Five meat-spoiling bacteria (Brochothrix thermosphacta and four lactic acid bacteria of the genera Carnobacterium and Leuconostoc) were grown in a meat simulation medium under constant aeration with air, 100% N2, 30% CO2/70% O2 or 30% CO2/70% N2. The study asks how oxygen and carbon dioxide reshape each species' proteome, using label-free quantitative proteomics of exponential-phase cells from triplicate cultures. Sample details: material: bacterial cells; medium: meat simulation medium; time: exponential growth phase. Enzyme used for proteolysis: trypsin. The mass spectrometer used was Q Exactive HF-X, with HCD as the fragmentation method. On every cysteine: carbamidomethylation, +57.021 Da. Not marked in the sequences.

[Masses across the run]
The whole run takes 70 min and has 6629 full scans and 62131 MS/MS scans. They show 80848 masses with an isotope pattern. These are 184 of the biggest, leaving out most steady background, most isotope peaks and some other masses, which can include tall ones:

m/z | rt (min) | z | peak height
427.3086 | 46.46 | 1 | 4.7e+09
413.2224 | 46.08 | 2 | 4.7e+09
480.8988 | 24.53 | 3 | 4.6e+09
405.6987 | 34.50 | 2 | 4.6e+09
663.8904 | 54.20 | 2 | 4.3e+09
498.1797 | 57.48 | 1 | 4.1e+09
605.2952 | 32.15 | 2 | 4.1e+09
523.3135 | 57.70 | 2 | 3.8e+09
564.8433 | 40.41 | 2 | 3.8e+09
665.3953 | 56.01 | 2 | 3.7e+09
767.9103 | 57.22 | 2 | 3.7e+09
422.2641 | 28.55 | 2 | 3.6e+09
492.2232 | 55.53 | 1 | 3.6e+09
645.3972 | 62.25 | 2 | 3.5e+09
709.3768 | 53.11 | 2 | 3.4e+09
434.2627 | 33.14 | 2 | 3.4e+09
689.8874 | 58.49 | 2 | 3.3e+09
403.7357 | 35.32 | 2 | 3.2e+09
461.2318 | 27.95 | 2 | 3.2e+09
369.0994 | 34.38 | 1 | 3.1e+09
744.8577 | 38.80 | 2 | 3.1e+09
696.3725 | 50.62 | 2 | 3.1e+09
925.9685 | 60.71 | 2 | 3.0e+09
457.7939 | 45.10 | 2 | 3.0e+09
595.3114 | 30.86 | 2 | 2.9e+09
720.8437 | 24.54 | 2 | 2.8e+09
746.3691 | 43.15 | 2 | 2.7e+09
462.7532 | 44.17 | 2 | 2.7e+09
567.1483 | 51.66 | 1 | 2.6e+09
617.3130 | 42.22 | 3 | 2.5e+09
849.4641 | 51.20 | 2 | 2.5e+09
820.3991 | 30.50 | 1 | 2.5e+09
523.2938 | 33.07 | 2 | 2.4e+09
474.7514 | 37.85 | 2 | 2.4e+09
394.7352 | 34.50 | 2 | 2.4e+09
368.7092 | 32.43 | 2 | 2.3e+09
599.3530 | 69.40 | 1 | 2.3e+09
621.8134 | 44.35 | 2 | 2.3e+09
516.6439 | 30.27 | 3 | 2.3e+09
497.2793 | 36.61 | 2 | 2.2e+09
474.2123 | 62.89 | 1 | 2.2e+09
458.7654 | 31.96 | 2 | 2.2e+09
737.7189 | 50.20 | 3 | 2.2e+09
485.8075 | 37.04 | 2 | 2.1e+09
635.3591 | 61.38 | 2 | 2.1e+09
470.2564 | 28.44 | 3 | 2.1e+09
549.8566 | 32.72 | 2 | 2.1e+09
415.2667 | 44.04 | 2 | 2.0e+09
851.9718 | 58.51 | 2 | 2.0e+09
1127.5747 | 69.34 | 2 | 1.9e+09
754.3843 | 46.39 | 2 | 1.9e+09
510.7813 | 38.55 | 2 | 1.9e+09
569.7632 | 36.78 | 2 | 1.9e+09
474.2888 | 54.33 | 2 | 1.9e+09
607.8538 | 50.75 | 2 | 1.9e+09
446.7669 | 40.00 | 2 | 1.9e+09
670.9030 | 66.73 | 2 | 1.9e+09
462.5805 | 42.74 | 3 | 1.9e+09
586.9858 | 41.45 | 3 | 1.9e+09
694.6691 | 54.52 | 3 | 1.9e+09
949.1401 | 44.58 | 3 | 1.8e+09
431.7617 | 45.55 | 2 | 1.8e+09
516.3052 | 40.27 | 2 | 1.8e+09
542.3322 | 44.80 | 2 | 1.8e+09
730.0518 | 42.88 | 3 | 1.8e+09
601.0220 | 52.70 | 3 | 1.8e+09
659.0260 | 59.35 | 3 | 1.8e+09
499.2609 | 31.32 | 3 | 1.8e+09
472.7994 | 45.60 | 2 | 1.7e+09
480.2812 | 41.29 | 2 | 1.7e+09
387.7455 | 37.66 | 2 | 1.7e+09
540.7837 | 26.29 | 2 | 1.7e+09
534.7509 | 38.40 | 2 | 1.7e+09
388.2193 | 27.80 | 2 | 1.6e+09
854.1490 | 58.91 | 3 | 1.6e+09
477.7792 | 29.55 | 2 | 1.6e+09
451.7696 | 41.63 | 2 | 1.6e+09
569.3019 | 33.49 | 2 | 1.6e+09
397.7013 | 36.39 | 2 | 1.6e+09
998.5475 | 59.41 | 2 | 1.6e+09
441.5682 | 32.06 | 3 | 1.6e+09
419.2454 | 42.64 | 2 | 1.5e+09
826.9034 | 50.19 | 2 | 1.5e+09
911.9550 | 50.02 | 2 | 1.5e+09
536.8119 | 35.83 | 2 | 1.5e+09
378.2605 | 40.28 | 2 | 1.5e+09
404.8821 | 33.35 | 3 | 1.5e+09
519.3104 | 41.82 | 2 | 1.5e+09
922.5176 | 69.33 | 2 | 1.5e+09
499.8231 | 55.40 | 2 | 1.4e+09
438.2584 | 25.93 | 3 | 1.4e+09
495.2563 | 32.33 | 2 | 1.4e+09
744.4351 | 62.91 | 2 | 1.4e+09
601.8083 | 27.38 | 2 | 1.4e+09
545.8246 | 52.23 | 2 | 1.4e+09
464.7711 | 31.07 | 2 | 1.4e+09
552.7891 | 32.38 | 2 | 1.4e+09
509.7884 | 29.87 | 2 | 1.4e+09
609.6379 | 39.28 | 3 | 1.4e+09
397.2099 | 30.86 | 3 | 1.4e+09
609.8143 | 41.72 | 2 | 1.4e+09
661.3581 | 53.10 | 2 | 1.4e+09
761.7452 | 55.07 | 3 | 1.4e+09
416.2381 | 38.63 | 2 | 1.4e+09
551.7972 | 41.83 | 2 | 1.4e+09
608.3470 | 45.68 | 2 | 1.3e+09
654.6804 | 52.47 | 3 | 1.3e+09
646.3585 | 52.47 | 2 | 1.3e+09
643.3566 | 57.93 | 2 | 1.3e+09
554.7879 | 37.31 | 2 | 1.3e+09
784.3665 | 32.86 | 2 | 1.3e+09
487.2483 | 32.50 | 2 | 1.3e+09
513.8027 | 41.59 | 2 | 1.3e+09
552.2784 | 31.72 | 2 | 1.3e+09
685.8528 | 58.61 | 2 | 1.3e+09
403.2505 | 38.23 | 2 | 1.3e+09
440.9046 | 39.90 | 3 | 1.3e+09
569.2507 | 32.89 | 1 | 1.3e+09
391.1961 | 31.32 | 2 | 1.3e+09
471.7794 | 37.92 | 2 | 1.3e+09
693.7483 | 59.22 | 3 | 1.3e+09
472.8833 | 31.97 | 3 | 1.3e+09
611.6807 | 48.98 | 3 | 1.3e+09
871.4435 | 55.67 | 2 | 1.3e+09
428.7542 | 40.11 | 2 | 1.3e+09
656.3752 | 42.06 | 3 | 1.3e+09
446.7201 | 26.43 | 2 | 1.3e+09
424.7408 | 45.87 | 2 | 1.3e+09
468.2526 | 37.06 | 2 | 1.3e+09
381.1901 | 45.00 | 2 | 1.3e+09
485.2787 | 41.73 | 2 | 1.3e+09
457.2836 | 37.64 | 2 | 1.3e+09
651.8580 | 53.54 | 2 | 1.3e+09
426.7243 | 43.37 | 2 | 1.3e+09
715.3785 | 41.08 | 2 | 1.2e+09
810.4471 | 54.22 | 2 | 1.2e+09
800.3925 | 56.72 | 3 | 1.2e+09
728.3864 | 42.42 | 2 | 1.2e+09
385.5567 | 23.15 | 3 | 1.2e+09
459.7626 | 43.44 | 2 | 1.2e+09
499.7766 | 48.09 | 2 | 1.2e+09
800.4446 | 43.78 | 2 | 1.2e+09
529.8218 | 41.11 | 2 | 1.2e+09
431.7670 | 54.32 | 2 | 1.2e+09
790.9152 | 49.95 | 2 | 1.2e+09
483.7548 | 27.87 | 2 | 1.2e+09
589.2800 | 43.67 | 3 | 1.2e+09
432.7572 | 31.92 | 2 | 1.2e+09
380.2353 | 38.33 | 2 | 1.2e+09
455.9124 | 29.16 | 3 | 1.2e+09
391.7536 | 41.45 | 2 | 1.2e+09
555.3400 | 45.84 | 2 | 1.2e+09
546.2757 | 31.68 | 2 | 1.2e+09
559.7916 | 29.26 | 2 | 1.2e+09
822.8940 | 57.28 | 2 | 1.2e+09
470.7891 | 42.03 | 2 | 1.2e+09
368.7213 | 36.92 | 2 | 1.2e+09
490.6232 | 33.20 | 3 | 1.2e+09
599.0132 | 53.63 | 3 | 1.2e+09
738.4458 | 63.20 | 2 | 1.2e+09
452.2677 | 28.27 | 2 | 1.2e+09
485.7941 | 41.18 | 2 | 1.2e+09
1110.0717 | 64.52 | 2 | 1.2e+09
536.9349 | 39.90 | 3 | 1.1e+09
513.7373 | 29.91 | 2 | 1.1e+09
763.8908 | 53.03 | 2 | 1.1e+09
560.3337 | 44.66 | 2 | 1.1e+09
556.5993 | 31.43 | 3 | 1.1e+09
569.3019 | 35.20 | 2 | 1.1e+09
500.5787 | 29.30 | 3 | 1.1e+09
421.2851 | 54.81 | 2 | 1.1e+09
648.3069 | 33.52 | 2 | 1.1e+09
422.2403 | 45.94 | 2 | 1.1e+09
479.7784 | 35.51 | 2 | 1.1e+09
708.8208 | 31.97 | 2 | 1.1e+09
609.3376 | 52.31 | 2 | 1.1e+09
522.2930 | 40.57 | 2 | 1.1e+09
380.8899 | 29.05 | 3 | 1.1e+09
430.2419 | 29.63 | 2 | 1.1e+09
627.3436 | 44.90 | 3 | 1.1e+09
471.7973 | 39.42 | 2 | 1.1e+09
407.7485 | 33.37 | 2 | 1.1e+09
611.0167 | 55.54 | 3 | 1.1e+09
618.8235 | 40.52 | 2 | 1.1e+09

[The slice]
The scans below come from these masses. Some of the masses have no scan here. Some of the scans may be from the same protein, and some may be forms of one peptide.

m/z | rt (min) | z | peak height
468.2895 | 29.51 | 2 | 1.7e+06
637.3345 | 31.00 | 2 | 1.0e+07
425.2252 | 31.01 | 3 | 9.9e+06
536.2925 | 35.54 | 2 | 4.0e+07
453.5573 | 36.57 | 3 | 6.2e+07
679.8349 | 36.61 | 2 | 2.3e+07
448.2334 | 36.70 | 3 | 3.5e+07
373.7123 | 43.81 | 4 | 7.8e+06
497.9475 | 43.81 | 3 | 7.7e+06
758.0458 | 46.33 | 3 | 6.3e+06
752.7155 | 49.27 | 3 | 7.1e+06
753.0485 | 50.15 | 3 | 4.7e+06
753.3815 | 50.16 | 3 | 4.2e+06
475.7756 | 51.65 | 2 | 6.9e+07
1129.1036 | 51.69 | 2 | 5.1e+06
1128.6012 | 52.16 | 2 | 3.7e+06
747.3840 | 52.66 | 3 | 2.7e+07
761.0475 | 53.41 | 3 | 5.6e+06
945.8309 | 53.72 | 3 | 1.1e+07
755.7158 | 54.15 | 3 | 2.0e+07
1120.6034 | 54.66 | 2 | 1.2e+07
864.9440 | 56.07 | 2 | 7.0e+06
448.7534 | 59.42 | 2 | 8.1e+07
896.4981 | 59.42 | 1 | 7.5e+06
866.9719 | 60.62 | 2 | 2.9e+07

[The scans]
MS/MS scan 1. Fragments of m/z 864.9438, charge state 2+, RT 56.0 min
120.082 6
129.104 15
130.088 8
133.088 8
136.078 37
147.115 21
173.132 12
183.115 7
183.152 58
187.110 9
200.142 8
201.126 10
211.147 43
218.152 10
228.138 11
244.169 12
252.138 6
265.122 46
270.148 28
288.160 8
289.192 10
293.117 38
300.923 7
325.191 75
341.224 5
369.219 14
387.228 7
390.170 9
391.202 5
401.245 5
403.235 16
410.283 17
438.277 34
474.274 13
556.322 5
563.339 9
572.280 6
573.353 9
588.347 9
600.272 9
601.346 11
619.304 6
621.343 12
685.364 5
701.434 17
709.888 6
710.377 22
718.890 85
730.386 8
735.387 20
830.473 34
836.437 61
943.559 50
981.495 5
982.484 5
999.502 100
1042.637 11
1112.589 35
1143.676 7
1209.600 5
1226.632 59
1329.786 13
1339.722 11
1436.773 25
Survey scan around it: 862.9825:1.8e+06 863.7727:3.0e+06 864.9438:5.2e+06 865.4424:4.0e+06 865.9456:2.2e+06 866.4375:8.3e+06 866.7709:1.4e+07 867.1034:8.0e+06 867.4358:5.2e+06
Fragment assignments:
147.115  y1
218.152  y2
289.192  y3
403.235  y4
474.274  y5
621.343  y6
735.387  y7
836.437  y8
999.502  y9
1112.589  y10
1226.632  y11
1339.722  y12
1436.773  y13
718.890  y13++
293.117  b2
390.170  b3
730.386  b6
129.104  y1-H2O
130.088  y1-NH3
200.142  y2-H2O
201.126  y2-NH3
981.495  y9-H2O
982.484  y9-NH3
1209.600  y11-NH3
709.888  y13-H2O++
710.377  y13-NH3++
600.272  b5-NH3
265.122  a2
183.152  internal PL-CO
211.147  internal PL
228.138  internal LN
325.191  internal PLN
341.224  internal LNL
391.202  internal NLY
438.277  internal PLNL
601.346  internal PLNLY
120.082  imm. F
136.078  imm. Y
Sequences that fit:
- YEPLNLYTNFANAAK, probability 0.99
Source protein: Acyl-CoA synthetase (RAK27_14900, A0AAW9JZ88)

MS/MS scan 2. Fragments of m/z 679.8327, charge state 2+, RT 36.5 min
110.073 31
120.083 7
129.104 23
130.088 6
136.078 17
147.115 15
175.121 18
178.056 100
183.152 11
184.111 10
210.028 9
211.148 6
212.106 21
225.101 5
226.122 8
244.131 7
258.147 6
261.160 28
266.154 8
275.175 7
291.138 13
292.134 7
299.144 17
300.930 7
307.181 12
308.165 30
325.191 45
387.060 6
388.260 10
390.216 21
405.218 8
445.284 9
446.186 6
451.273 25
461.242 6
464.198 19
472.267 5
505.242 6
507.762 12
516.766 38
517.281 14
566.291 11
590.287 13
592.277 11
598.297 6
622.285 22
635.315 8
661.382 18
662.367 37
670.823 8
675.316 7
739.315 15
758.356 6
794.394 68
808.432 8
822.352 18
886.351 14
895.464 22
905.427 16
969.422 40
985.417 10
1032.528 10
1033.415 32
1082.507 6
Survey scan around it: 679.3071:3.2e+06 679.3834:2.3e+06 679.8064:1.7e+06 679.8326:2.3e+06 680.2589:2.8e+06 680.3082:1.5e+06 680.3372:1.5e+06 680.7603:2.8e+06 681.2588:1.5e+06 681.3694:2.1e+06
Fragment assignments:
147.115  y1
261.160  y2
445.284  y4
808.432  y7
895.464  y8
1032.528  y9
516.766  y9++
598.297  y10++
464.198  b3
985.417  b8
129.104  y1-H2O
130.088  y1-NH3
244.131  y2-NH3
507.762  y9-H2O++
446.186  b3-H2O
299.144  a2
670.823  prec-H2O++
110.073  imm. H
120.083  imm. F
136.078  imm. Y
Sequences that fit:
- YYHSTFDAINK, probability 0.99
Source protein: Acyl-CoA synthetase (RAK27_14900, A0AAW9JZ88)
Probably co-isolated: NPIFM(ox)M(ox)SDSGAR [z=2] - y1 175.121, b2 212.106, b3 325.191, y4 390.216, y5 505.242, y6 592.277, y7 739.315, y8 886.351, y9 1033.415

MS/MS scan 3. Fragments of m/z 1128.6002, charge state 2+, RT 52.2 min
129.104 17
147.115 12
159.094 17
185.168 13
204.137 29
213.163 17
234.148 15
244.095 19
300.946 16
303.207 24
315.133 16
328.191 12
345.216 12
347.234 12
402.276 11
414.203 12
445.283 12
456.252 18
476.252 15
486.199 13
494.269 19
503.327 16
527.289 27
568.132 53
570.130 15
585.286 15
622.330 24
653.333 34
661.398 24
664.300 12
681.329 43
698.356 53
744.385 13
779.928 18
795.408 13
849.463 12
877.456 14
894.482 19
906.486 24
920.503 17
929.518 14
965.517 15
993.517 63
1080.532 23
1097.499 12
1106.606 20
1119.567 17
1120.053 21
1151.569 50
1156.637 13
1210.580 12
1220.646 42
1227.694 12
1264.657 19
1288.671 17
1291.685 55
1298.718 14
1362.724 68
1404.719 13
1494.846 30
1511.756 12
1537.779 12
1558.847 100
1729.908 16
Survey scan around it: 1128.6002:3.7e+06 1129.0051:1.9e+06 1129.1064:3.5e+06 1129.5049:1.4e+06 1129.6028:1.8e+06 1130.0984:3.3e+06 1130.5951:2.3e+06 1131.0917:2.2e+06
Fragment assignments:
147.115  y1
234.148  y2
347.234  y3
494.269  y4
622.330  y5
849.463  y7
906.486  y8
993.517  y9
1106.606  y10
1220.646  y11
1291.685  y12
1362.724  y13
1558.847  y15
779.928  y15++
1729.908  y17
213.163  b2
328.191  b3
456.252  b4
527.289  b5
698.356  b7
795.408  b8
894.482  b9
965.517  b10
129.104  y1-H2O
929.518  y9-CH4SO
1227.694  y12-CH4SO
1298.718  y13-CH4SO
1494.846  y15-CH4SO
681.329  b7-NH3
877.456  b9-NH3
185.168  a2
244.095  internal DQ
315.133  internal DQA
414.203  internal VDQA
Sequences that fit:
- IVDQAGNPVAANISGNIQM(ox)LSK, probability 0.99
Source protein: Acyl-CoA synthetase (RAK27_14900, A0AAW9JZ88)

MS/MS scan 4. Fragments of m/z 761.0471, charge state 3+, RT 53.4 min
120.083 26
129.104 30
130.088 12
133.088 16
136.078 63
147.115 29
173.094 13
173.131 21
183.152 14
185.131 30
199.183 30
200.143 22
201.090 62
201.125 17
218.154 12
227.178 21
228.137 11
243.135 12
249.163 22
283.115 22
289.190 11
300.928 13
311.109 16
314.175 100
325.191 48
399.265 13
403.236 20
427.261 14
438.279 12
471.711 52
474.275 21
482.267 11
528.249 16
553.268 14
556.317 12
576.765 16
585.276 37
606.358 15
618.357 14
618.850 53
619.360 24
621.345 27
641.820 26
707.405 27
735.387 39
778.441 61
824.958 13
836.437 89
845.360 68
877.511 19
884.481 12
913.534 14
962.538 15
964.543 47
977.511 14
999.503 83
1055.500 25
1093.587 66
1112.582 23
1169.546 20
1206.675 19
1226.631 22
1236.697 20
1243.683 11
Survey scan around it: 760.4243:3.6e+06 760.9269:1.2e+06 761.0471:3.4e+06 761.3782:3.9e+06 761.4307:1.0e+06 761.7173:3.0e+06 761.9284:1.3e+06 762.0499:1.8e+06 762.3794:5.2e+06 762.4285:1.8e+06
Relative to scan 1, this peptide measures about 552.25 Da heavier. Shared peaks include scan 1's y4, y5, y6, y7, y8, y9, y10 and y11. Moved by the same mass: that scan's b2 to 845.360 (b6 here).
Fragment assignments:
147.115  y1
218.154  y2
289.190  y3
403.236  y4
474.275  y5
621.345  y6
735.387  y7
836.437  y8
999.503  y9
1112.582  y10
1226.631  y11
311.109  b2
845.360  b6
471.711  b7++
1055.500  b8
528.249  b8++
1169.546  b9
585.276  b9++
641.820  b10++
129.104  y1-H2O
130.088  y1-NH3
200.143  y2-H2O
201.125  y2-NH3
576.765  b9-NH3++
283.115  a2
228.137  internal LN
325.191  internal PLN
438.279  internal PLNL
120.083  imm. F
136.078  imm. Y
Sequences that fit:
- M(ox)YNKYEPLNLYTNFANAAK, probability 0.99
Source protein: Acyl-CoA synthetase (RAK27_14900, A0AAW9JZ88)
Probably co-isolated: AELIESVATSTGLTK [z=2] - b2 201.090, b3 314.175, b4 427.261, y6 606.358, y7 707.405, y8 778.441, y9 877.511, y10 964.543, y11 1093.587, y12 1206.675

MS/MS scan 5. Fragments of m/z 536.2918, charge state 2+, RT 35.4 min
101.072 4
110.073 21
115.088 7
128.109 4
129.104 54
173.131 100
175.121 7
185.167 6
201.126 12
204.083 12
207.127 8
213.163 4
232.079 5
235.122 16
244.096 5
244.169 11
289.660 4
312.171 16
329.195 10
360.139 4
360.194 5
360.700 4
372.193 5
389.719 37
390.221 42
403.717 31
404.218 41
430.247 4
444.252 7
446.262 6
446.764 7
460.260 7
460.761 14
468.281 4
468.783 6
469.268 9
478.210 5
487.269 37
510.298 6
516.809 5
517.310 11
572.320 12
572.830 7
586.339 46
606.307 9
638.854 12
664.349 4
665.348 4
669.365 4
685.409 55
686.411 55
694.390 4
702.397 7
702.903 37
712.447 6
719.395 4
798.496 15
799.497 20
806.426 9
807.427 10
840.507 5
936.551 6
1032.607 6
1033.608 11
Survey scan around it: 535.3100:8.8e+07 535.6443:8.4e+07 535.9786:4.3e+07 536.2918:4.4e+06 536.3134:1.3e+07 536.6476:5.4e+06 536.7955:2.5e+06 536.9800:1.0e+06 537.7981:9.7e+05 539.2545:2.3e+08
Fragment assignments:
244.169  y2
712.447  y6
840.507  y7
232.079  b2
360.139  b3
129.104  y1-H2O
204.083  a2
101.072  imm. Q
Sequences that fit:
- CAQLQNLPK, probability 0.90
Source protein: Acyl-CoA synthetase (RAK27_14900, A0AAW9JZ88)
Probably co-isolated: SLKDQPHIVVGTPGR [z=3] - y1 175.121, b2 201.126, y3 329.195, y4 430.247, b4 444.252, y5 487.269, y6 586.339, b6 669.365, y7 685.409, y8 798.496, b7 806.426, y10 1032.607

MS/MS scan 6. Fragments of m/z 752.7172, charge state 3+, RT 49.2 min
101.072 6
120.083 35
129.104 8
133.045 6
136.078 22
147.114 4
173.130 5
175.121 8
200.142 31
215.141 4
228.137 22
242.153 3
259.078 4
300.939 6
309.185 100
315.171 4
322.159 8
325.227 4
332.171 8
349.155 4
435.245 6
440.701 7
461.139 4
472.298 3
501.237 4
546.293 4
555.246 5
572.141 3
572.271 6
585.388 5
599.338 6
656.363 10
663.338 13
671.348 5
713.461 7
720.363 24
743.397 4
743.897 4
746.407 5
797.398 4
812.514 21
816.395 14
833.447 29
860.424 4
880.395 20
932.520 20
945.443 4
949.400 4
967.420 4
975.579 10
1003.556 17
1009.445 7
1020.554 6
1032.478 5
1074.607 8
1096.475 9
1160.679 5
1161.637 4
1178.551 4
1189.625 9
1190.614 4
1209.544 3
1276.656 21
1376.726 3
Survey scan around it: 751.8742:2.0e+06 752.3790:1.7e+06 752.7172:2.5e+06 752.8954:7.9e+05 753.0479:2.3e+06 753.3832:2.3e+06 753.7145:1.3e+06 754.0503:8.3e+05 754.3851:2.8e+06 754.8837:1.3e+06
Fragment assignments:
175.121  y1
322.159  y2
435.245  y3
663.338  y5
332.171  y5++
720.363  y6
880.395  y7
440.701  y7++
1009.445  y8
1096.475  y9
325.227  b3
472.298  b4
585.388  b5
812.514  b7
975.579  b8
1376.726  b12
797.398  b14++
599.338  y5-CH4SO
656.363  y6-CH4SO
816.395  y7-CH4SO
945.443  y8-CH4SO
1032.478  y9-CH4SO
228.137  b4-NH3++
349.155  internal YGQ
101.072  imm. Q
120.083  imm. F
133.045  imm. C(cam)
136.078  imm. Y
Sequences that fit:
- KPVFLQVYGQSECGPMIM(ox)R, probability 0.98
Source protein: Acyl-CoA synthetase (RAK27_14900, A0AAW9JZ88)
Probably co-isolated: NLSDAAVSTVEIER [z=2] - b3 315.171, b5 501.237, y4 546.293, b6 572.271, b7 671.348, y7 833.447, y8 932.520, y9 1003.556, y11 1189.625, y12 1276.656

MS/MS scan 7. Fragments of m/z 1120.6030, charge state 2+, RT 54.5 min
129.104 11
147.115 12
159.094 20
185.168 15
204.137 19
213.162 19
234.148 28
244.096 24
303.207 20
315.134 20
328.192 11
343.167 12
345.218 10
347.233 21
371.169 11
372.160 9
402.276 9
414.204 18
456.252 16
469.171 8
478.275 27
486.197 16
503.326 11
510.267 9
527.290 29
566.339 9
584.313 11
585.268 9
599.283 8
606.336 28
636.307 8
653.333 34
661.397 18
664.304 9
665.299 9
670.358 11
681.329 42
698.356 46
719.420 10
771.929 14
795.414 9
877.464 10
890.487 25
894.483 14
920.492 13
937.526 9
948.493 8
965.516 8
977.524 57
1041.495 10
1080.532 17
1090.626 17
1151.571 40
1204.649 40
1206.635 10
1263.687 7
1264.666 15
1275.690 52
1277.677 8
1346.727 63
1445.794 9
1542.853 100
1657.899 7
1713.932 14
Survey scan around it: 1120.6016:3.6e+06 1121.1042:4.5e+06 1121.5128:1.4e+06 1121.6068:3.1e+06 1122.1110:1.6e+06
Relative to scan 3, the neutral mass is about 15.99 Da lighter. The peaks in common include that scan's b5, b7, b8, b9, b10, y1, y2 and y3. Shifted by that mass: scan 3's y4 to 478.275, y5 to 606.336, y8 to 890.487, y9 to 977.524, y11 to 1204.649.
Fragment assignments:
147.115  y1
234.148  y2
347.233  y3
478.275  y4
606.336  y5
719.420  y6
890.487  y8
977.524  y9
1204.649  y11
1275.690  y12
1346.727  y13
1445.794  y14
1542.853  y15
771.929  y15++
1713.932  y17
213.162  b2
328.192  b3
456.252  b4
527.290  b5
584.313  b6
698.356  b7
795.414  b8
894.483  b9
965.516  b10
1263.687  b13
129.104  y1-H2O
510.267  b5-NH3
681.329  b7-NH3
948.493  b10-NH3
185.168  a2
670.358  a7
937.526  a10
244.096  internal DQ
315.134  internal DQA
343.167  internal VDQ
371.169  internal QAGN
414.204  internal VDQA
566.339  internal PVAANI
Sequences that fit:
- IVDQAGNPVAANISGNIQMLSK, probability 0.99
Source protein: Acyl-CoA synthetase (RAK27_14900, A0AAW9JZ88)

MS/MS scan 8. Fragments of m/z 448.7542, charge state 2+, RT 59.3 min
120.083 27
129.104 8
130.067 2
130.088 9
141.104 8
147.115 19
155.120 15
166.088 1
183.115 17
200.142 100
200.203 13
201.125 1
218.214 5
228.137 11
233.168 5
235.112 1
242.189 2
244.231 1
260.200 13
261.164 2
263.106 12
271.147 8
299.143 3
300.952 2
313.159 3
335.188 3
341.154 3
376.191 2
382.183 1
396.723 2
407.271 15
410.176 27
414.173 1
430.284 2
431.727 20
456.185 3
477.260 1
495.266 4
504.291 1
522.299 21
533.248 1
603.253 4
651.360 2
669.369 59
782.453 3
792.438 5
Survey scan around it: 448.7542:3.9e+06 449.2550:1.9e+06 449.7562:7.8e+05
Fragment assignments:
147.115  y1
260.200  y2
407.271  y3
522.299  y4
669.369  y5
335.188  y5++
782.453  y6
228.137  b2
129.104  y1-H2O
130.088  y1-NH3
242.189  y2-H2O
504.291  y4-H2O
651.360  y5-H2O
200.142  a2
233.168  internal IF-CO
235.112  internal FD-CO
261.164  internal IF
263.106  internal FD
376.191  internal IFD
410.176  internal FDF
120.083  imm. F
Sequences that fit:
- NIFDFIK, probability 0.99
Source protein: Acyl-CoA synthetase (RAK27_14900, A0AAW9JZ88)

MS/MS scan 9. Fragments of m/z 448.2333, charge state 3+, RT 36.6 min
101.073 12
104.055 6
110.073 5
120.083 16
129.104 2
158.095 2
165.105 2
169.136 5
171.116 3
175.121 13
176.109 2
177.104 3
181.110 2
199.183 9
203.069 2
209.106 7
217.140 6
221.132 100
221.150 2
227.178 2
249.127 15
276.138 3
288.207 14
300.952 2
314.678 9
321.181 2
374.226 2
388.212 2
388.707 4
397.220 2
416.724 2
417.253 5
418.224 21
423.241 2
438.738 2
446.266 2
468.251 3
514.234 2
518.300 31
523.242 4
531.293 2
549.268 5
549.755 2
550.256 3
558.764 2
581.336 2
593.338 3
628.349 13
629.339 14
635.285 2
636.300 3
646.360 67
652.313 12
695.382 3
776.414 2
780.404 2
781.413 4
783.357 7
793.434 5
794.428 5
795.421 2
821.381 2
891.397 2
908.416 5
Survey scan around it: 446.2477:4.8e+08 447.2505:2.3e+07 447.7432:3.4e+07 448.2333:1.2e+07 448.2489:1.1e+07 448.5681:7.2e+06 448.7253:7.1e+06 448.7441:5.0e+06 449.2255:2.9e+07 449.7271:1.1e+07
Fragment assignments:
175.121  y1
418.224  y3
549.268  y4
636.300  y5
821.381  y7
908.416  y8
523.242  y9++
558.764  y10++
227.178  b2
794.428  b8
158.095  y1-NH3
891.397  y8-NH3
514.234  y9-H2O++
549.755  y10-H2O++
776.414  b8-H2O
388.707  b8-H2O++
199.183  a2
104.055  imm. M
110.073  imm. H
Sequences that fit:
- LIAHSANSMGWR, probability 0.99
Source protein: Acyl-CoA synthetase (RAK27_14900, A0AAW9JZ88)
Probably co-isolated: SDNIFSSK [z=2] - b2 203.069, y3 321.181, y4 468.251, y5 581.336, y6 695.382

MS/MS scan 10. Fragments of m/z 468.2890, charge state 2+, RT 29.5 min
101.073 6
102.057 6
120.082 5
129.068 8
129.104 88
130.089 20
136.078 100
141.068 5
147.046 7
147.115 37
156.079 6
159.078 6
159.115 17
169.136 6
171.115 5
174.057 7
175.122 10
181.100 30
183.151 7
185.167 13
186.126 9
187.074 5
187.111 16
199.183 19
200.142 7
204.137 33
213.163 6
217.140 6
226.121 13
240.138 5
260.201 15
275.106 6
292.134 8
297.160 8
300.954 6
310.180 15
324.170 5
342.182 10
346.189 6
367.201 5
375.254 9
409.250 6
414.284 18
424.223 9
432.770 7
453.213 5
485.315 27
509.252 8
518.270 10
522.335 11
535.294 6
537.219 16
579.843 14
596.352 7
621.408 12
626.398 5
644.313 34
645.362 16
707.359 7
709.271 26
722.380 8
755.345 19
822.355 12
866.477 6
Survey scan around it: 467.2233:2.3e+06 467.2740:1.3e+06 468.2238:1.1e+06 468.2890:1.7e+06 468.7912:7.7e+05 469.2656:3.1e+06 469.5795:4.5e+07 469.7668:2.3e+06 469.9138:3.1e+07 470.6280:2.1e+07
Fragment assignments:
147.115  y1
310.180  y2
409.250  y3
522.335  y4
621.408  y5
375.254  y6++
432.770  y7++
187.074  b2
626.398  b6
129.104  y1-H2O
130.089  y1-NH3
297.160  b3-H2O
159.078  a2
136.078  imm. Y
Sequences that fit:
- ADKVIVYK, probability 0.99
Source protein: Acyl-CoA synthetase (RAK27_14900, A0AAW9JZ88)

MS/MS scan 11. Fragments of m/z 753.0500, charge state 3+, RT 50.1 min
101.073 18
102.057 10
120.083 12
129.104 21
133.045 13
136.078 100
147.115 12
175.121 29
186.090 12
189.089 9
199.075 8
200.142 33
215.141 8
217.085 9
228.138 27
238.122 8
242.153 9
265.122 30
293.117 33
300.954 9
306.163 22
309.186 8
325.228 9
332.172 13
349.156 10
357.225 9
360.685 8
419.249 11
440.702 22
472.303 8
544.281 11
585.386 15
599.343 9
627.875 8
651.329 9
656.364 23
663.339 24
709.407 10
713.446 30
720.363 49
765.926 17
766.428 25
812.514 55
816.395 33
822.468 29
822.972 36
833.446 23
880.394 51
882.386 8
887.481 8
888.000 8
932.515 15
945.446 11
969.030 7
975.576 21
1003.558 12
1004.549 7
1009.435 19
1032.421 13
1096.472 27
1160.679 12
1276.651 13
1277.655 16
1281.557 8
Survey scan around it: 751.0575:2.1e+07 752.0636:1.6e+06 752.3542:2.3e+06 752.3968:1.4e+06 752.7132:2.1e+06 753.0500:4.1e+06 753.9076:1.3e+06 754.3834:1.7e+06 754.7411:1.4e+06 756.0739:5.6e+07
Fragment assignments:
175.121  y1
306.163  y2
419.249  y3
663.339  y5
332.172  y5++
720.363  y6
360.685  y6++
880.394  y7
440.702  y7++
1009.435  y8
1096.472  y9
1281.557  y11
325.228  b3
472.303  b4
585.386  b5
713.446  b6
357.225  b6++
812.514  b7
975.576  b8
599.343  y5-CH4SO
656.364  y6-CH4SO
816.395  y7-CH4SO
945.446  y8-CH4SO
228.138  b4-NH3++
186.090  internal GQ
189.089  internal SE-CO
199.075  internal SE-H2O
217.085  internal SE
242.153  internal LQ
349.156  internal YGQ
101.073  imm. Q
102.057  imm. E
120.083  imm. F
133.045  imm. C(cam)
136.078  imm. Y
Sequences that fit:
- KPVFLQVYGQSECGPM(ox)IMR selected as M+1, probability 0.98
Source protein: Acyl-CoA synthetase (RAK27_14900, A0AAW9JZ88)

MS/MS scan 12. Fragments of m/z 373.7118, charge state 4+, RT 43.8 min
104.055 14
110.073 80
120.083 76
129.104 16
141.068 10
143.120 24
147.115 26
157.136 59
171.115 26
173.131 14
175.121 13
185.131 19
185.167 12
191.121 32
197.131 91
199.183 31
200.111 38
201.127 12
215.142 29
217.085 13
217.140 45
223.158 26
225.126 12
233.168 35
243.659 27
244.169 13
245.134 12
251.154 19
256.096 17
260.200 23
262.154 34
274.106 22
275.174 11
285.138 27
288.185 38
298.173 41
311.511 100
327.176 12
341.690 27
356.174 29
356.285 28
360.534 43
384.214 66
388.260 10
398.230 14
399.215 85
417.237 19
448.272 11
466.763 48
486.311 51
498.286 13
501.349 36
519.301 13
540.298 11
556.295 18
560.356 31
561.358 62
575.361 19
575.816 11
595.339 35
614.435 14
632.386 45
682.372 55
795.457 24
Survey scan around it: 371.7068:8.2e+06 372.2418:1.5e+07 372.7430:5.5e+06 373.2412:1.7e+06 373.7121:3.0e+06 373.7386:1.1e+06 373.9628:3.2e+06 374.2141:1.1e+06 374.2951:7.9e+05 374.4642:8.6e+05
Fragment assignments:
175.121  y1
262.154  y2
399.215  y3
200.111  y3++
498.286  y4
595.339  y5
298.173  y5++
682.372  y6
341.690  y6++
795.457  y7
398.230  y7++
466.763  y8++
311.511  y8+++
540.298  y9++
360.534  y9+++
575.816  y10++
384.214  y10+++
417.237  y11+++
225.126  b2-H2O
215.142  a2
143.120  internal VA-CO
171.115  internal VA
173.131  internal IS-CO
197.131  internal PV
201.127  internal IS
223.158  internal HI-CO
251.154  internal HI
285.138  internal FH
356.174  internal AFH
110.073  imm. H
120.083  imm. F
Sequences that fit:
- ELVAFHISPVHSR, probability 0.99
Source protein: Acyl-CoA synthetase (RAK27_14900, A0AAW9JZ88)

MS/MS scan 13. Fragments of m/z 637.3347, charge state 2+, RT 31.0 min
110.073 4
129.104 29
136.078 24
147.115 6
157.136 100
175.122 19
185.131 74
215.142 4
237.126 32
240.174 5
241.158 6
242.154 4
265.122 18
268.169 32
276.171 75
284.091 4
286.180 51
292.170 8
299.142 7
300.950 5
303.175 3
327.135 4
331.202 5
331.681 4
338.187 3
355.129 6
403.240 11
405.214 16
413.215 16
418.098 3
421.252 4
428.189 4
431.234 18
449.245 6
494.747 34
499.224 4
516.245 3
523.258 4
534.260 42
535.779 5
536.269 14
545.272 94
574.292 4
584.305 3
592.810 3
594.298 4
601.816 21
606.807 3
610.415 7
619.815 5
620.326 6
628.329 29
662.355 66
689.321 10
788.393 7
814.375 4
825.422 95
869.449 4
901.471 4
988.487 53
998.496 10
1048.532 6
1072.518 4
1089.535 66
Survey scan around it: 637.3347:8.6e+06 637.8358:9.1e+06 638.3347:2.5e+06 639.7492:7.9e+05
Fragment assignments:
175.122  y1
276.171  y2
405.214  y3
534.260  y4
662.355  y5
331.681  y5++
825.422  y6
413.215  y6++
988.487  y7
494.747  y7++
1089.535  y8
545.272  y8++
601.816  y9++
185.131  b2
286.180  b3
449.245  b4
869.449  b7
998.496  b8
516.245  y4-H2O
1072.518  y8-NH3
536.269  y8-H2O++
592.810  y9-H2O++
268.169  b3-H2O
431.234  b4-H2O
594.298  b5-H2O
157.136  a2
421.252  a4
628.329  prec-H2O++
215.142  internal LT
237.126  internal TY-CO
265.122  internal TY
292.170  internal YK
428.189  internal TYY
136.078  imm. Y
Sequences that fit:
- ALTYYKEETR, probability 0.99
Source protein: Acyl-CoA synthetase (RAK27_14900, A0AAW9JZ88)

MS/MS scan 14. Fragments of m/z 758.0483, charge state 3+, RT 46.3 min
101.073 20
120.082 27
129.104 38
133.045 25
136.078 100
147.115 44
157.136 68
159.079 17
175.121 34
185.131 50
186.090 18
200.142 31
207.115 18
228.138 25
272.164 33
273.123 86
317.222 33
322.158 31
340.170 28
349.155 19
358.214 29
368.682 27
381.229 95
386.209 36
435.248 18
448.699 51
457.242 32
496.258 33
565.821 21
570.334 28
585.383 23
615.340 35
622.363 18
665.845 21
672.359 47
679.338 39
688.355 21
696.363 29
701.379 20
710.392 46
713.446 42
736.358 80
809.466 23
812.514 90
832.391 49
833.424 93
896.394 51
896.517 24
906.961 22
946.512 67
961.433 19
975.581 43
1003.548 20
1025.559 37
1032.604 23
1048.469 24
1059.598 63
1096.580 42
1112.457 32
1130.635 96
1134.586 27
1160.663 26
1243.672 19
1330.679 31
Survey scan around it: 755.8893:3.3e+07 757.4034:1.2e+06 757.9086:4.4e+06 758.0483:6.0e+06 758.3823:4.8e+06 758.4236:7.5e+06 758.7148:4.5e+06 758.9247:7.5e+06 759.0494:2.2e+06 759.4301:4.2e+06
Relative to scan 6, this peptide measures about 15.99 Da heavier. Shared peaks include that scan's b5, b7, b8, y1, y2 and y3. Moved by the same mass, divided by the ion's charge: that scan's y5 to 679.338, y5++ to 340.170, y6 to 736.358, y7 to 896.394, y7++ to 448.699.
Fragment assignments:
175.121  y1
322.158  y2
435.248  y3
679.338  y5
340.170  y5++
736.358  y6
368.682  y6++
896.394  y7
448.699  y7++
1112.457  y9
585.383  b5
713.446  b6
812.514  b7
975.581  b8
1032.604  b9
1160.663  b10
672.359  y6-CH4SO
832.391  y7-CH4SO
961.433  y8-CH4SO
1048.469  y9-CH4SO
228.138  b4-NH3++
615.340  b11-H2O++
349.155  internal YGQ
101.073  imm. Q
120.082  imm. F
133.045  imm. C(cam)
136.078  imm. Y
Sequences that fit:
- KPVFLQVYGQSECGPM(ox)IM(ox)R, probability 0.99
Source protein: Acyl-CoA synthetase (RAK27_14900, A0AAW9JZ88)
Probably co-isolated: SANIALIHYTDGIK [z=2] - y1 147.115, b2 159.079, b3 273.123, y3 317.222, b4 386.209, b6 570.334, y6 696.363, y7 833.424, y8 946.512, y9 1059.598, y10 1130.635

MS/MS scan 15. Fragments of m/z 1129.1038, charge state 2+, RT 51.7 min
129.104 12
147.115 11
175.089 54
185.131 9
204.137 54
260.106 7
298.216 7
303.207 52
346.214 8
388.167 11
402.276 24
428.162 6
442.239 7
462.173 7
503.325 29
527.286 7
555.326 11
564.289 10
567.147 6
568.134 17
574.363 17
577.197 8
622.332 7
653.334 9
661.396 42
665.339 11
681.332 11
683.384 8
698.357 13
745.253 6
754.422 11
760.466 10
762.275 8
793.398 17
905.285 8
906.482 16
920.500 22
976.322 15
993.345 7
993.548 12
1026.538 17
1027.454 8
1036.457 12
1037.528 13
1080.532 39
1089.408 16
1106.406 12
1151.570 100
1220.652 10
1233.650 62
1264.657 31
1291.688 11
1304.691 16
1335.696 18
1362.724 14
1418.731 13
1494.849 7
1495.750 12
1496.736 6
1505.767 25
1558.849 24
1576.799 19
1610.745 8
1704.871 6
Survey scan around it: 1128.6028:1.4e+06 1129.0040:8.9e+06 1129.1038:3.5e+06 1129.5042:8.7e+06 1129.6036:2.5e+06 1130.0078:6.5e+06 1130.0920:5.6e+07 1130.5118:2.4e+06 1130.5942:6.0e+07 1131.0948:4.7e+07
Fragment assignments:
147.115  y1
622.332  y5
906.482  y8
1220.652  y11
1291.688  y12
1362.724  y13
1558.849  y15
527.286  b5
698.357  b7
129.104  y1-H2O
1494.849  y15-CH4SO
681.332  b7-NH3
Sequences that fit:
- IVDQAGNPVAANISGNIQM(ox)LSK selected as M+1, probability 0.90
Source protein: Acyl-CoA synthetase (RAK27_14900, A0AAW9JZ88)

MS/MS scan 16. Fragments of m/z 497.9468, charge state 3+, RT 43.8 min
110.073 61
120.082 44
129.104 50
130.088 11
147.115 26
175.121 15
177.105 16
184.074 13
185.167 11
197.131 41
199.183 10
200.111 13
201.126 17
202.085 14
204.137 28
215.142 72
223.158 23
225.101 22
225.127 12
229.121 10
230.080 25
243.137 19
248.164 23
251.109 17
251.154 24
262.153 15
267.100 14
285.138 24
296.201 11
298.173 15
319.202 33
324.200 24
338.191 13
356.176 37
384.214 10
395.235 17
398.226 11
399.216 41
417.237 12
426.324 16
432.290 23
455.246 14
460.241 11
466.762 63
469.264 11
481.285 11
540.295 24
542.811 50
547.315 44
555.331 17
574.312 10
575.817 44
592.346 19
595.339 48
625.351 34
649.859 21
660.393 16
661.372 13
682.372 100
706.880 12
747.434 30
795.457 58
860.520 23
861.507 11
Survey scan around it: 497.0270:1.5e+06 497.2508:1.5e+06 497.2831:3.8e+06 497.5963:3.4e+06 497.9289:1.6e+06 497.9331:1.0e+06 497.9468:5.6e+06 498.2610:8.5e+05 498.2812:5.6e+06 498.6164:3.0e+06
The same neutral mass as scan 12, in a different charge state and at about the same time. Recurring here: scan 12's y5++, y6, y7, y8++, y9++, y10++, y10+++ and y11+++.
Fragment assignments:
175.121  y1
262.153  y2
399.216  y3
200.111  y3++
595.339  y5
298.173  y5++
682.372  y6
795.457  y7
466.762  y8++
540.295  y9++
575.817  y10++
384.214  y10+++
625.351  y11++
417.237  y11+++
243.137  b2
547.315  b10++
225.127  b2-H2O
324.200  b3-H2O
395.235  b4-H2O
215.142  a2
197.131  internal PV
201.126  internal IS
223.158  internal HI-CO
225.101  internal HS
251.154  internal HI
285.138  internal FH
356.176  internal AFH
398.226  internal FHI
455.246  internal VAFH
469.264  internal AFHI
110.073  imm. H
120.082  imm. F
Sequences that fit:
- ELVAFHISPVHSR, probability 0.99
Source protein: Acyl-CoA synthetase (RAK27_14900, A0AAW9JZ88)

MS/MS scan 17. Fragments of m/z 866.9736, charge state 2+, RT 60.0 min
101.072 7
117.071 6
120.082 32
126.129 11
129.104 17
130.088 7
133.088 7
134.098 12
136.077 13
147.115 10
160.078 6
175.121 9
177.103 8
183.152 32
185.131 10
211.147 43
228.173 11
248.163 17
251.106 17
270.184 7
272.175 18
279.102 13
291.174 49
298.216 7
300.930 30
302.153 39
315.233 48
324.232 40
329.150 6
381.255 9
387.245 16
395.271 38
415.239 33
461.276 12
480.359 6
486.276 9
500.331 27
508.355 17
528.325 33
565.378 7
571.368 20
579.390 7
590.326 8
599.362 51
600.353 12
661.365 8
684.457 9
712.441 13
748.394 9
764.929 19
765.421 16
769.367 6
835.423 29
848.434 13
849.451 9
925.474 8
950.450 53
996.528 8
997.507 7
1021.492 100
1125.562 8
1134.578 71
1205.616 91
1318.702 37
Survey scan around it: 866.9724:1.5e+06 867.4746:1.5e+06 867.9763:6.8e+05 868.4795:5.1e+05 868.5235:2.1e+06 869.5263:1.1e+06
Fragment assignments:
147.115  y1
248.163  y2
461.276  y4
590.326  y5
661.365  y6
748.394  y7
835.423  y8
950.450  y9
1021.492  y10
1134.578  y11
1205.616  y12
1318.702  y13
764.929  y15++
302.153  b3
415.239  b4
528.325  b5
599.362  b6
712.441  b7
129.104  y1-H2O
130.088  y1-NH3
177.103  a2
387.245  a4
500.331  a5
571.368  a6
684.457  a7
183.152  internal PL-CO
185.131  internal LA
211.147  internal PL
298.216  internal LLA
324.232  internal PLL
395.271  internal PLLA
508.355  internal PLLAI
579.390  internal PLLAIA
120.082  imm. F
Sequences that fit:
- GFPLLAIADSSAENVTK, probability 0.99
Source protein: Acyl-CoA synthetase (RAK27_14900, A0AAW9JZ88)

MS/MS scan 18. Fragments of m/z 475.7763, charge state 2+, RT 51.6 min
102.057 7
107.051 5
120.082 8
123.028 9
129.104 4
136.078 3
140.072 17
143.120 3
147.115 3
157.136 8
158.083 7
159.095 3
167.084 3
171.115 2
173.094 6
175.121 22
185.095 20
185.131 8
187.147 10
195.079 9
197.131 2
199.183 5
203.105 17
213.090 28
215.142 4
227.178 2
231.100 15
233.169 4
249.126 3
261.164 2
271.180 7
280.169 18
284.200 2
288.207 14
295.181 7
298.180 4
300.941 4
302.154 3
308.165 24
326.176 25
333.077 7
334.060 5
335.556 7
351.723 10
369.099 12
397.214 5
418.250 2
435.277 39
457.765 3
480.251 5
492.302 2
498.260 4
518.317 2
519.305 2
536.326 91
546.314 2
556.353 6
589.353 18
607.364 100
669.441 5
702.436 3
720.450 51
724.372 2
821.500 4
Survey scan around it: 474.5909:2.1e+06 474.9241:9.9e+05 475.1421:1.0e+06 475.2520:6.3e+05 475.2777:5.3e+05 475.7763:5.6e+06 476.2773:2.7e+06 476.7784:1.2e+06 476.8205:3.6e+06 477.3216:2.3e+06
Fragment assignments:
175.121  y1
288.207  y2
435.277  y3
536.326  y4
607.364  y5
720.450  y6
821.500  y7
231.100  b2
271.180  y2-NH3
418.250  y3-NH3
518.317  y4-H2O
589.353  y5-H2O
295.181  y5-H2O++
702.436  y6-H2O
351.723  y6-H2O++
213.090  b2-H2O
326.176  b3-H2O
397.214  b4-H2O
498.260  b5-H2O
102.057  a1
203.105  a2
157.136  internal LA-CO
173.094  internal AT
185.131  internal LA
187.147  internal TL-CO
197.131  internal TL-H2O
215.142  internal TL
233.169  internal FL-CO
249.126  internal TF
261.164  internal FL
120.082  imm. F
Sequences that fit:
- ETLATFLR, probability 0.99
Source protein: Acyl-CoA synthetase (RAK27_14900, A0AAW9JZ88)

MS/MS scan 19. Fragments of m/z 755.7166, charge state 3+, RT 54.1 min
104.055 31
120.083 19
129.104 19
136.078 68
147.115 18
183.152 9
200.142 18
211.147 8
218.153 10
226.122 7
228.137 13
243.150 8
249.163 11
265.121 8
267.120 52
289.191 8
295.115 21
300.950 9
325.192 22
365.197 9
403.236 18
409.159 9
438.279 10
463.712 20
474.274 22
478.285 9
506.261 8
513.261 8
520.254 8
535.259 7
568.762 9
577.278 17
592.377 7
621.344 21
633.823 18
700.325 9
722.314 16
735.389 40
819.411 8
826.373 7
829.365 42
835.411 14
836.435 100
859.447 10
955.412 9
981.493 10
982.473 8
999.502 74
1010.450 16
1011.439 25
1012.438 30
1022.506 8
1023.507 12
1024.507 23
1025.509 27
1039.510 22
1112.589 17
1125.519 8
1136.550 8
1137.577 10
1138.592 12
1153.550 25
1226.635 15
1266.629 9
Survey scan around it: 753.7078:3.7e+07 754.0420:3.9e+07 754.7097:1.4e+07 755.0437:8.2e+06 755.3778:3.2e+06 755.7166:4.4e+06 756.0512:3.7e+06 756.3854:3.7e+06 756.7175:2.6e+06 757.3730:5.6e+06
Against scan 4, this peptide measures about 15.99 Da lighter. The peaks in common include that scan's y4, y5, y6, y7, y8, y9, y10 and y11. Shifted by that mass, divided by the ion's charge: scan 4's b2 to 295.115, b6 to 829.365, b7++ to 463.712, b8 to 1039.510, b8++ to 520.254.
Fragment assignments:
147.115  y1
218.153  y2
289.191  y3
403.236  y4
474.274  y5
621.344  y6
735.389  y7
836.435  y8
999.502  y9
1112.589  y10
1226.635  y11
295.115  b2
409.159  b3
700.325  b5
829.365  b6
463.712  b7++
1039.510  b8
520.254  b8++
1153.550  b9
577.278  b9++
1266.629  b10
633.823  b10++
129.104  y1-H2O
200.142  y2-H2O
819.411  y8-NH3
981.493  y9-H2O
982.473  y9-NH3
568.762  b9-NH3++
267.120  a2
183.152  internal PL-CO
211.147  internal PL
228.137  internal LN
243.150  internal NK
265.121  internal YT
325.192  internal PLN
438.279  internal PLNL
535.259  internal NKYE
104.055  imm. M
120.083  imm. F
136.078  imm. Y
Sequences that fit:
- MYNKYEPLNLYTNFANAAK, probability 0.99
Source protein: Acyl-CoA synthetase (RAK27_14900, A0AAW9JZ88)

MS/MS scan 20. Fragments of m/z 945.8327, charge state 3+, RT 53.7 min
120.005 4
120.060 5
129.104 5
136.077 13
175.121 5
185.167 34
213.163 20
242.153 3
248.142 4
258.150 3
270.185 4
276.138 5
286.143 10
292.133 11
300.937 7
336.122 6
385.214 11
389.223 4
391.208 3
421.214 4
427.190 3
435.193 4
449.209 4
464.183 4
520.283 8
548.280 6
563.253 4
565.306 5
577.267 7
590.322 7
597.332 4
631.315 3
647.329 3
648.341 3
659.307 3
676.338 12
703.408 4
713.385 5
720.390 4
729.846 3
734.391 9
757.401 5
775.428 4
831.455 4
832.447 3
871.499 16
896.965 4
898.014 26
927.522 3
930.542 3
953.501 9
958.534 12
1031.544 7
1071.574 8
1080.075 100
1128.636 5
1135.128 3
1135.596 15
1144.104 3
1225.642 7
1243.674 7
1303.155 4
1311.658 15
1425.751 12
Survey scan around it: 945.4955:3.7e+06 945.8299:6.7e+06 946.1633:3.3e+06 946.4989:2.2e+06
Fragment assignments:
175.121  y1
703.408  y6
831.455  y7
930.542  y8
1425.751  y12
713.385  y12++
832.447  y14++
896.965  y15++
953.501  y16++
1031.544  y18++
1080.075  y19++
1144.104  y20++
1225.642  y21++
1311.658  y23++
213.163  b2
270.185  b3
385.214  b4
548.280  b5
676.338  b6
1071.574  y19-NH3++
1135.596  y20-NH3++
1303.155  y23-NH3++
659.307  b6-NH3
185.167  a2
520.283  a5
648.341  a6
286.143  internal LGD
292.133  internal YQ
336.122  internal GDY
449.209  internal LGDY
464.183  internal GDYQ
597.332  internal PGVLET
136.077  imm. Y
Sequences that fit:
- VLGDYQPGVLETHPNHFVQWASLAR selected as M+1, probability 0.90
Source protein: Acyl-CoA synthetase (RAK27_14900, A0AAW9JZ88)

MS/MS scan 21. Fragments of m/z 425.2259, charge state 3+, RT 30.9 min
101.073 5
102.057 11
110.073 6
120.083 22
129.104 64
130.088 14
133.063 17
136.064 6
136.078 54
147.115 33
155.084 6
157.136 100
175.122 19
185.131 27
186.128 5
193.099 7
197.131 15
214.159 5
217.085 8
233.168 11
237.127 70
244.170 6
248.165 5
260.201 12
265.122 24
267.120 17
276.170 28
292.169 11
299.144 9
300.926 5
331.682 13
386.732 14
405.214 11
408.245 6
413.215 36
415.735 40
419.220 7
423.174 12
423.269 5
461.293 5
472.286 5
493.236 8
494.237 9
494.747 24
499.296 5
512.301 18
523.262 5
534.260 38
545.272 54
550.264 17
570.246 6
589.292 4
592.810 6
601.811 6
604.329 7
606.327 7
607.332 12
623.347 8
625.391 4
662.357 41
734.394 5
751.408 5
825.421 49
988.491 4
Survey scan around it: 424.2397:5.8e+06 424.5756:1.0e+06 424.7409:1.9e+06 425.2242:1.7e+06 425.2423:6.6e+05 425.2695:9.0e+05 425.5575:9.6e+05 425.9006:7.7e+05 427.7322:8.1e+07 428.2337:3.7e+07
The same neutral mass as scan 13, in a different charge state and at about the same time. Shared peaks include scan 13's y5, y5++, y6, y6++, y7, y7++, y8++ and y9++.
Fragment assignments:
175.122  y1
276.170  y2
405.214  y3
534.260  y4
662.357  y5
331.682  y5++
825.421  y6
413.215  y6++
988.491  y7
494.747  y7++
545.272  y8++
601.811  y9++
185.131  b2
592.810  y9-H2O++
157.136  a2
419.220  prec-H2O+++
237.127  internal TY-CO
265.122  internal TY
292.169  internal YK
102.057  imm. E
136.078  imm. Y
Sequences that fit:
- ALTYYKEETR, probability 0.99
Source protein: Acyl-CoA synthetase (RAK27_14900, A0AAW9JZ88)

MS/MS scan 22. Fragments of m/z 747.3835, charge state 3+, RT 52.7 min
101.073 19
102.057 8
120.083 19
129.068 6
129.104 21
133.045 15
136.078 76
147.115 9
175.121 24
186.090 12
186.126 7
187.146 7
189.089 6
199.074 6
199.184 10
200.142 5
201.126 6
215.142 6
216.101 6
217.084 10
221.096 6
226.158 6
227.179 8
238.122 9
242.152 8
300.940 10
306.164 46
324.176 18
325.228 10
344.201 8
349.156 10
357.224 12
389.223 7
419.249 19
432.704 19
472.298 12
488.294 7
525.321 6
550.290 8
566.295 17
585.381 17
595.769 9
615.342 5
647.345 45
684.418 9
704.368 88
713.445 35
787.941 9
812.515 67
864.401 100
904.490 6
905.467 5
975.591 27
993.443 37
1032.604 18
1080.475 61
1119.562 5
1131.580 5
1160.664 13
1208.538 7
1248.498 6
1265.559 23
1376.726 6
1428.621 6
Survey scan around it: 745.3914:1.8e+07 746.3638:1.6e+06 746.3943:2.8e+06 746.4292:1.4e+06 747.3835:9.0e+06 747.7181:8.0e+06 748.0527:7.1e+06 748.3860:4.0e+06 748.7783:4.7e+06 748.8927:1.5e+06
Against scan 6, the neutral mass is about 16.00 Da lighter. The peaks in common include scan 6's b3, b4, b5, b7 and y1. Moved by the same mass, divided by the ion's charge: that scan's y2 to 306.164, y3 to 419.249, y5 to 647.345, y5++ to 324.176, y6 to 704.368.
Fragment assignments:
175.121  y1
306.164  y2
419.249  y3
550.290  y4
647.345  y5
324.176  y5++
704.368  y6
864.401  y7
432.704  y7++
993.443  y8
1080.475  y9
1208.538  y10
1265.559  y11
1428.621  y12
226.158  b2
325.228  b3
472.298  b4
585.381  b5
713.445  b6
357.224  b6++
812.515  b7
488.294  b8++
1032.604  b9
1160.664  b10
595.769  y10-H2O++
615.342  b11-H2O++
186.090  internal GQ
189.089  internal SE-CO
199.074  internal SE-H2O
216.101  internal QS
217.084  internal SE
221.096  internal YG
242.152  internal LQ
344.201  internal PVF
349.156  internal YGQ
389.223  internal FLQ
684.418  internal PVFLQV
101.073  imm. Q
102.057  imm. E
120.083  imm. F
133.045  imm. C(cam)
136.078  imm. Y
Sequences that fit:
- KPVFLQVYGQSECGPMIMR, probability 0.99
Source protein: Acyl-CoA synthetase (RAK27_14900, A0AAW9JZ88)

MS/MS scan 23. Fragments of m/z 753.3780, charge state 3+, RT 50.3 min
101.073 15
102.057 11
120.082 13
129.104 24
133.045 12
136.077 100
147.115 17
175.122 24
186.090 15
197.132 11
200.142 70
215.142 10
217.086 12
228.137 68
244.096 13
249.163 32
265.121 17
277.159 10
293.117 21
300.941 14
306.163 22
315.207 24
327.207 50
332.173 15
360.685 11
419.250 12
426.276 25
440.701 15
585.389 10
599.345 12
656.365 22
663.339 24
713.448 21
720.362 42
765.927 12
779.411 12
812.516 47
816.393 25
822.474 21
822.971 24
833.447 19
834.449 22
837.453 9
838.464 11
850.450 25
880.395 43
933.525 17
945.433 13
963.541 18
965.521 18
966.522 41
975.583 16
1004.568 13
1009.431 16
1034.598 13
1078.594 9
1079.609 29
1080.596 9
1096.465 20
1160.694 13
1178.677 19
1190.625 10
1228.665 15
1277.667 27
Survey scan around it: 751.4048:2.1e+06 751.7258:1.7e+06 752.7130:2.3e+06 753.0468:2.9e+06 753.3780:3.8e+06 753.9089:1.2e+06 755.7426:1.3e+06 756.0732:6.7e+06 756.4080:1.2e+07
Fragment assignments:
175.122  y1
306.163  y2
419.250  y3
663.339  y5
332.173  y5++
720.362  y6
360.685  y6++
880.395  y7
440.701  y7++
1009.431  y8
1096.465  y9
585.389  b5
713.448  b6
812.516  b7
975.583  b8
599.345  y5-CH4SO
656.365  y6-CH4SO
816.393  y7-CH4SO
228.137  b4-NH3++
101.073  imm. Q
102.057  imm. E
120.082  imm. F
133.045  imm. C(cam)
136.077  imm. Y
Sequences that fit:
- KPVFLQVYGQ(deam)SECGPM(ox)IMR selected as M+1, probability 0.55
- KPVFLQVYGQSECGPM(ox)IMR selected as M+2, probability 0.35
Source protein: Acyl-CoA synthetase (RAK27_14900, A0AAW9JZ88)

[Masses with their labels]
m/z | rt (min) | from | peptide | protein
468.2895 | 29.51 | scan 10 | ADKVIVYK | Acyl-CoA synthetase (A0AAW9JZ88)
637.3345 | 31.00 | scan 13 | ALTYYKEETR | Acyl-CoA synthetase (A0AAW9JZ88)
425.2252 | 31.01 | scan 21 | ALTYYKEETR | Acyl-CoA synthetase (A0AAW9JZ88)
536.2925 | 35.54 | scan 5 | CAQLQNLPK | Acyl-CoA synthetase (A0AAW9JZ88)
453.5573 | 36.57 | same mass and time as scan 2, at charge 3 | YYHSTFDAINK | Acyl-CoA synthetase (A0AAW9JZ88)
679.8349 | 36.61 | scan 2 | YYHSTFDAINK | Acyl-CoA synthetase (A0AAW9JZ88)
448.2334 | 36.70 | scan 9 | LIAHSANSMGWR | Acyl-CoA synthetase (A0AAW9JZ88)
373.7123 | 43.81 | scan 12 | ELVAFHISPVHSR | Acyl-CoA synthetase (A0AAW9JZ88)
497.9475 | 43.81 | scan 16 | ELVAFHISPVHSR | Acyl-CoA synthetase (A0AAW9JZ88)
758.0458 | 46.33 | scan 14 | KPVFLQVYGQSECGPM(ox)IM(ox)R | Acyl-CoA synthetase (A0AAW9JZ88)
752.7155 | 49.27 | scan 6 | KPVFLQVYGQSECGPMIM(ox)R | Acyl-CoA synthetase (A0AAW9JZ88)
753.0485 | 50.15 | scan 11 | KPVFLQVYGQSECGPM(ox)IMR selected as M+1 | Acyl-CoA synthetase (A0AAW9JZ88)
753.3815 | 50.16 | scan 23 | KPVFLQVYGQ(deam)SECGPM(ox)IMR selected as M+1 (uncertain) | Acyl-CoA synthetase (A0AAW9JZ88)
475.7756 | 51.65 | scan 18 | ETLATFLR | Acyl-CoA synthetase (A0AAW9JZ88)
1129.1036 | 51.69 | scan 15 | IVDQAGNPVAANISGNIQM(ox)LSK selected as M+1 | Acyl-CoA synthetase (A0AAW9JZ88)
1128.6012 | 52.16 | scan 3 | IVDQAGNPVAANISGNIQM(ox)LSK | Acyl-CoA synthetase (A0AAW9JZ88)
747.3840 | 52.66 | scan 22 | KPVFLQVYGQSECGPMIMR | Acyl-CoA synthetase (A0AAW9JZ88)
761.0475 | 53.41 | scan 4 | M(ox)YNKYEPLNLYTNFANAAK | Acyl-CoA synthetase (A0AAW9JZ88)
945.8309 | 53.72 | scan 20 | VLGDYQPGVLETHPNHFVQWASLAR selected as M+1 | Acyl-CoA synthetase (A0AAW9JZ88)
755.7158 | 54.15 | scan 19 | MYNKYEPLNLYTNFANAAK | Acyl-CoA synthetase (A0AAW9JZ88)
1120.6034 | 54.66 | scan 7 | IVDQAGNPVAANISGNIQMLSK | Acyl-CoA synthetase (A0AAW9JZ88)
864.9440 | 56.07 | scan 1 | YEPLNLYTNFANAAK | Acyl-CoA synthetase (A0AAW9JZ88)
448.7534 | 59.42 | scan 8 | NIFDFIK | Acyl-CoA synthetase (A0AAW9JZ88)
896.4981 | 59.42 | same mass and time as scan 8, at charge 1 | NIFDFIK | Acyl-CoA synthetase (A0AAW9JZ88)
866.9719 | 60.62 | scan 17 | GFPLLAIADSSAENVTK | Acyl-CoA synthetase (A0AAW9JZ88)

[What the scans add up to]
- Scans 1, 2, 3, 4, 5, 6, 7, 8, 9, 10, 11, 12, 13, 14, 15, 16, 17, 18, 19, 20, 21, 22 and 23: 14 peptides of Acyl-CoA synthetase (RAK27_14900, A0AAW9JZ88). These scans cover residues 1-19, 66-73, 127-135, 178-189, 195-201, 204-216, 228-269, 280-298, 304-322, 349-370 and 373-382 of its 506 residues.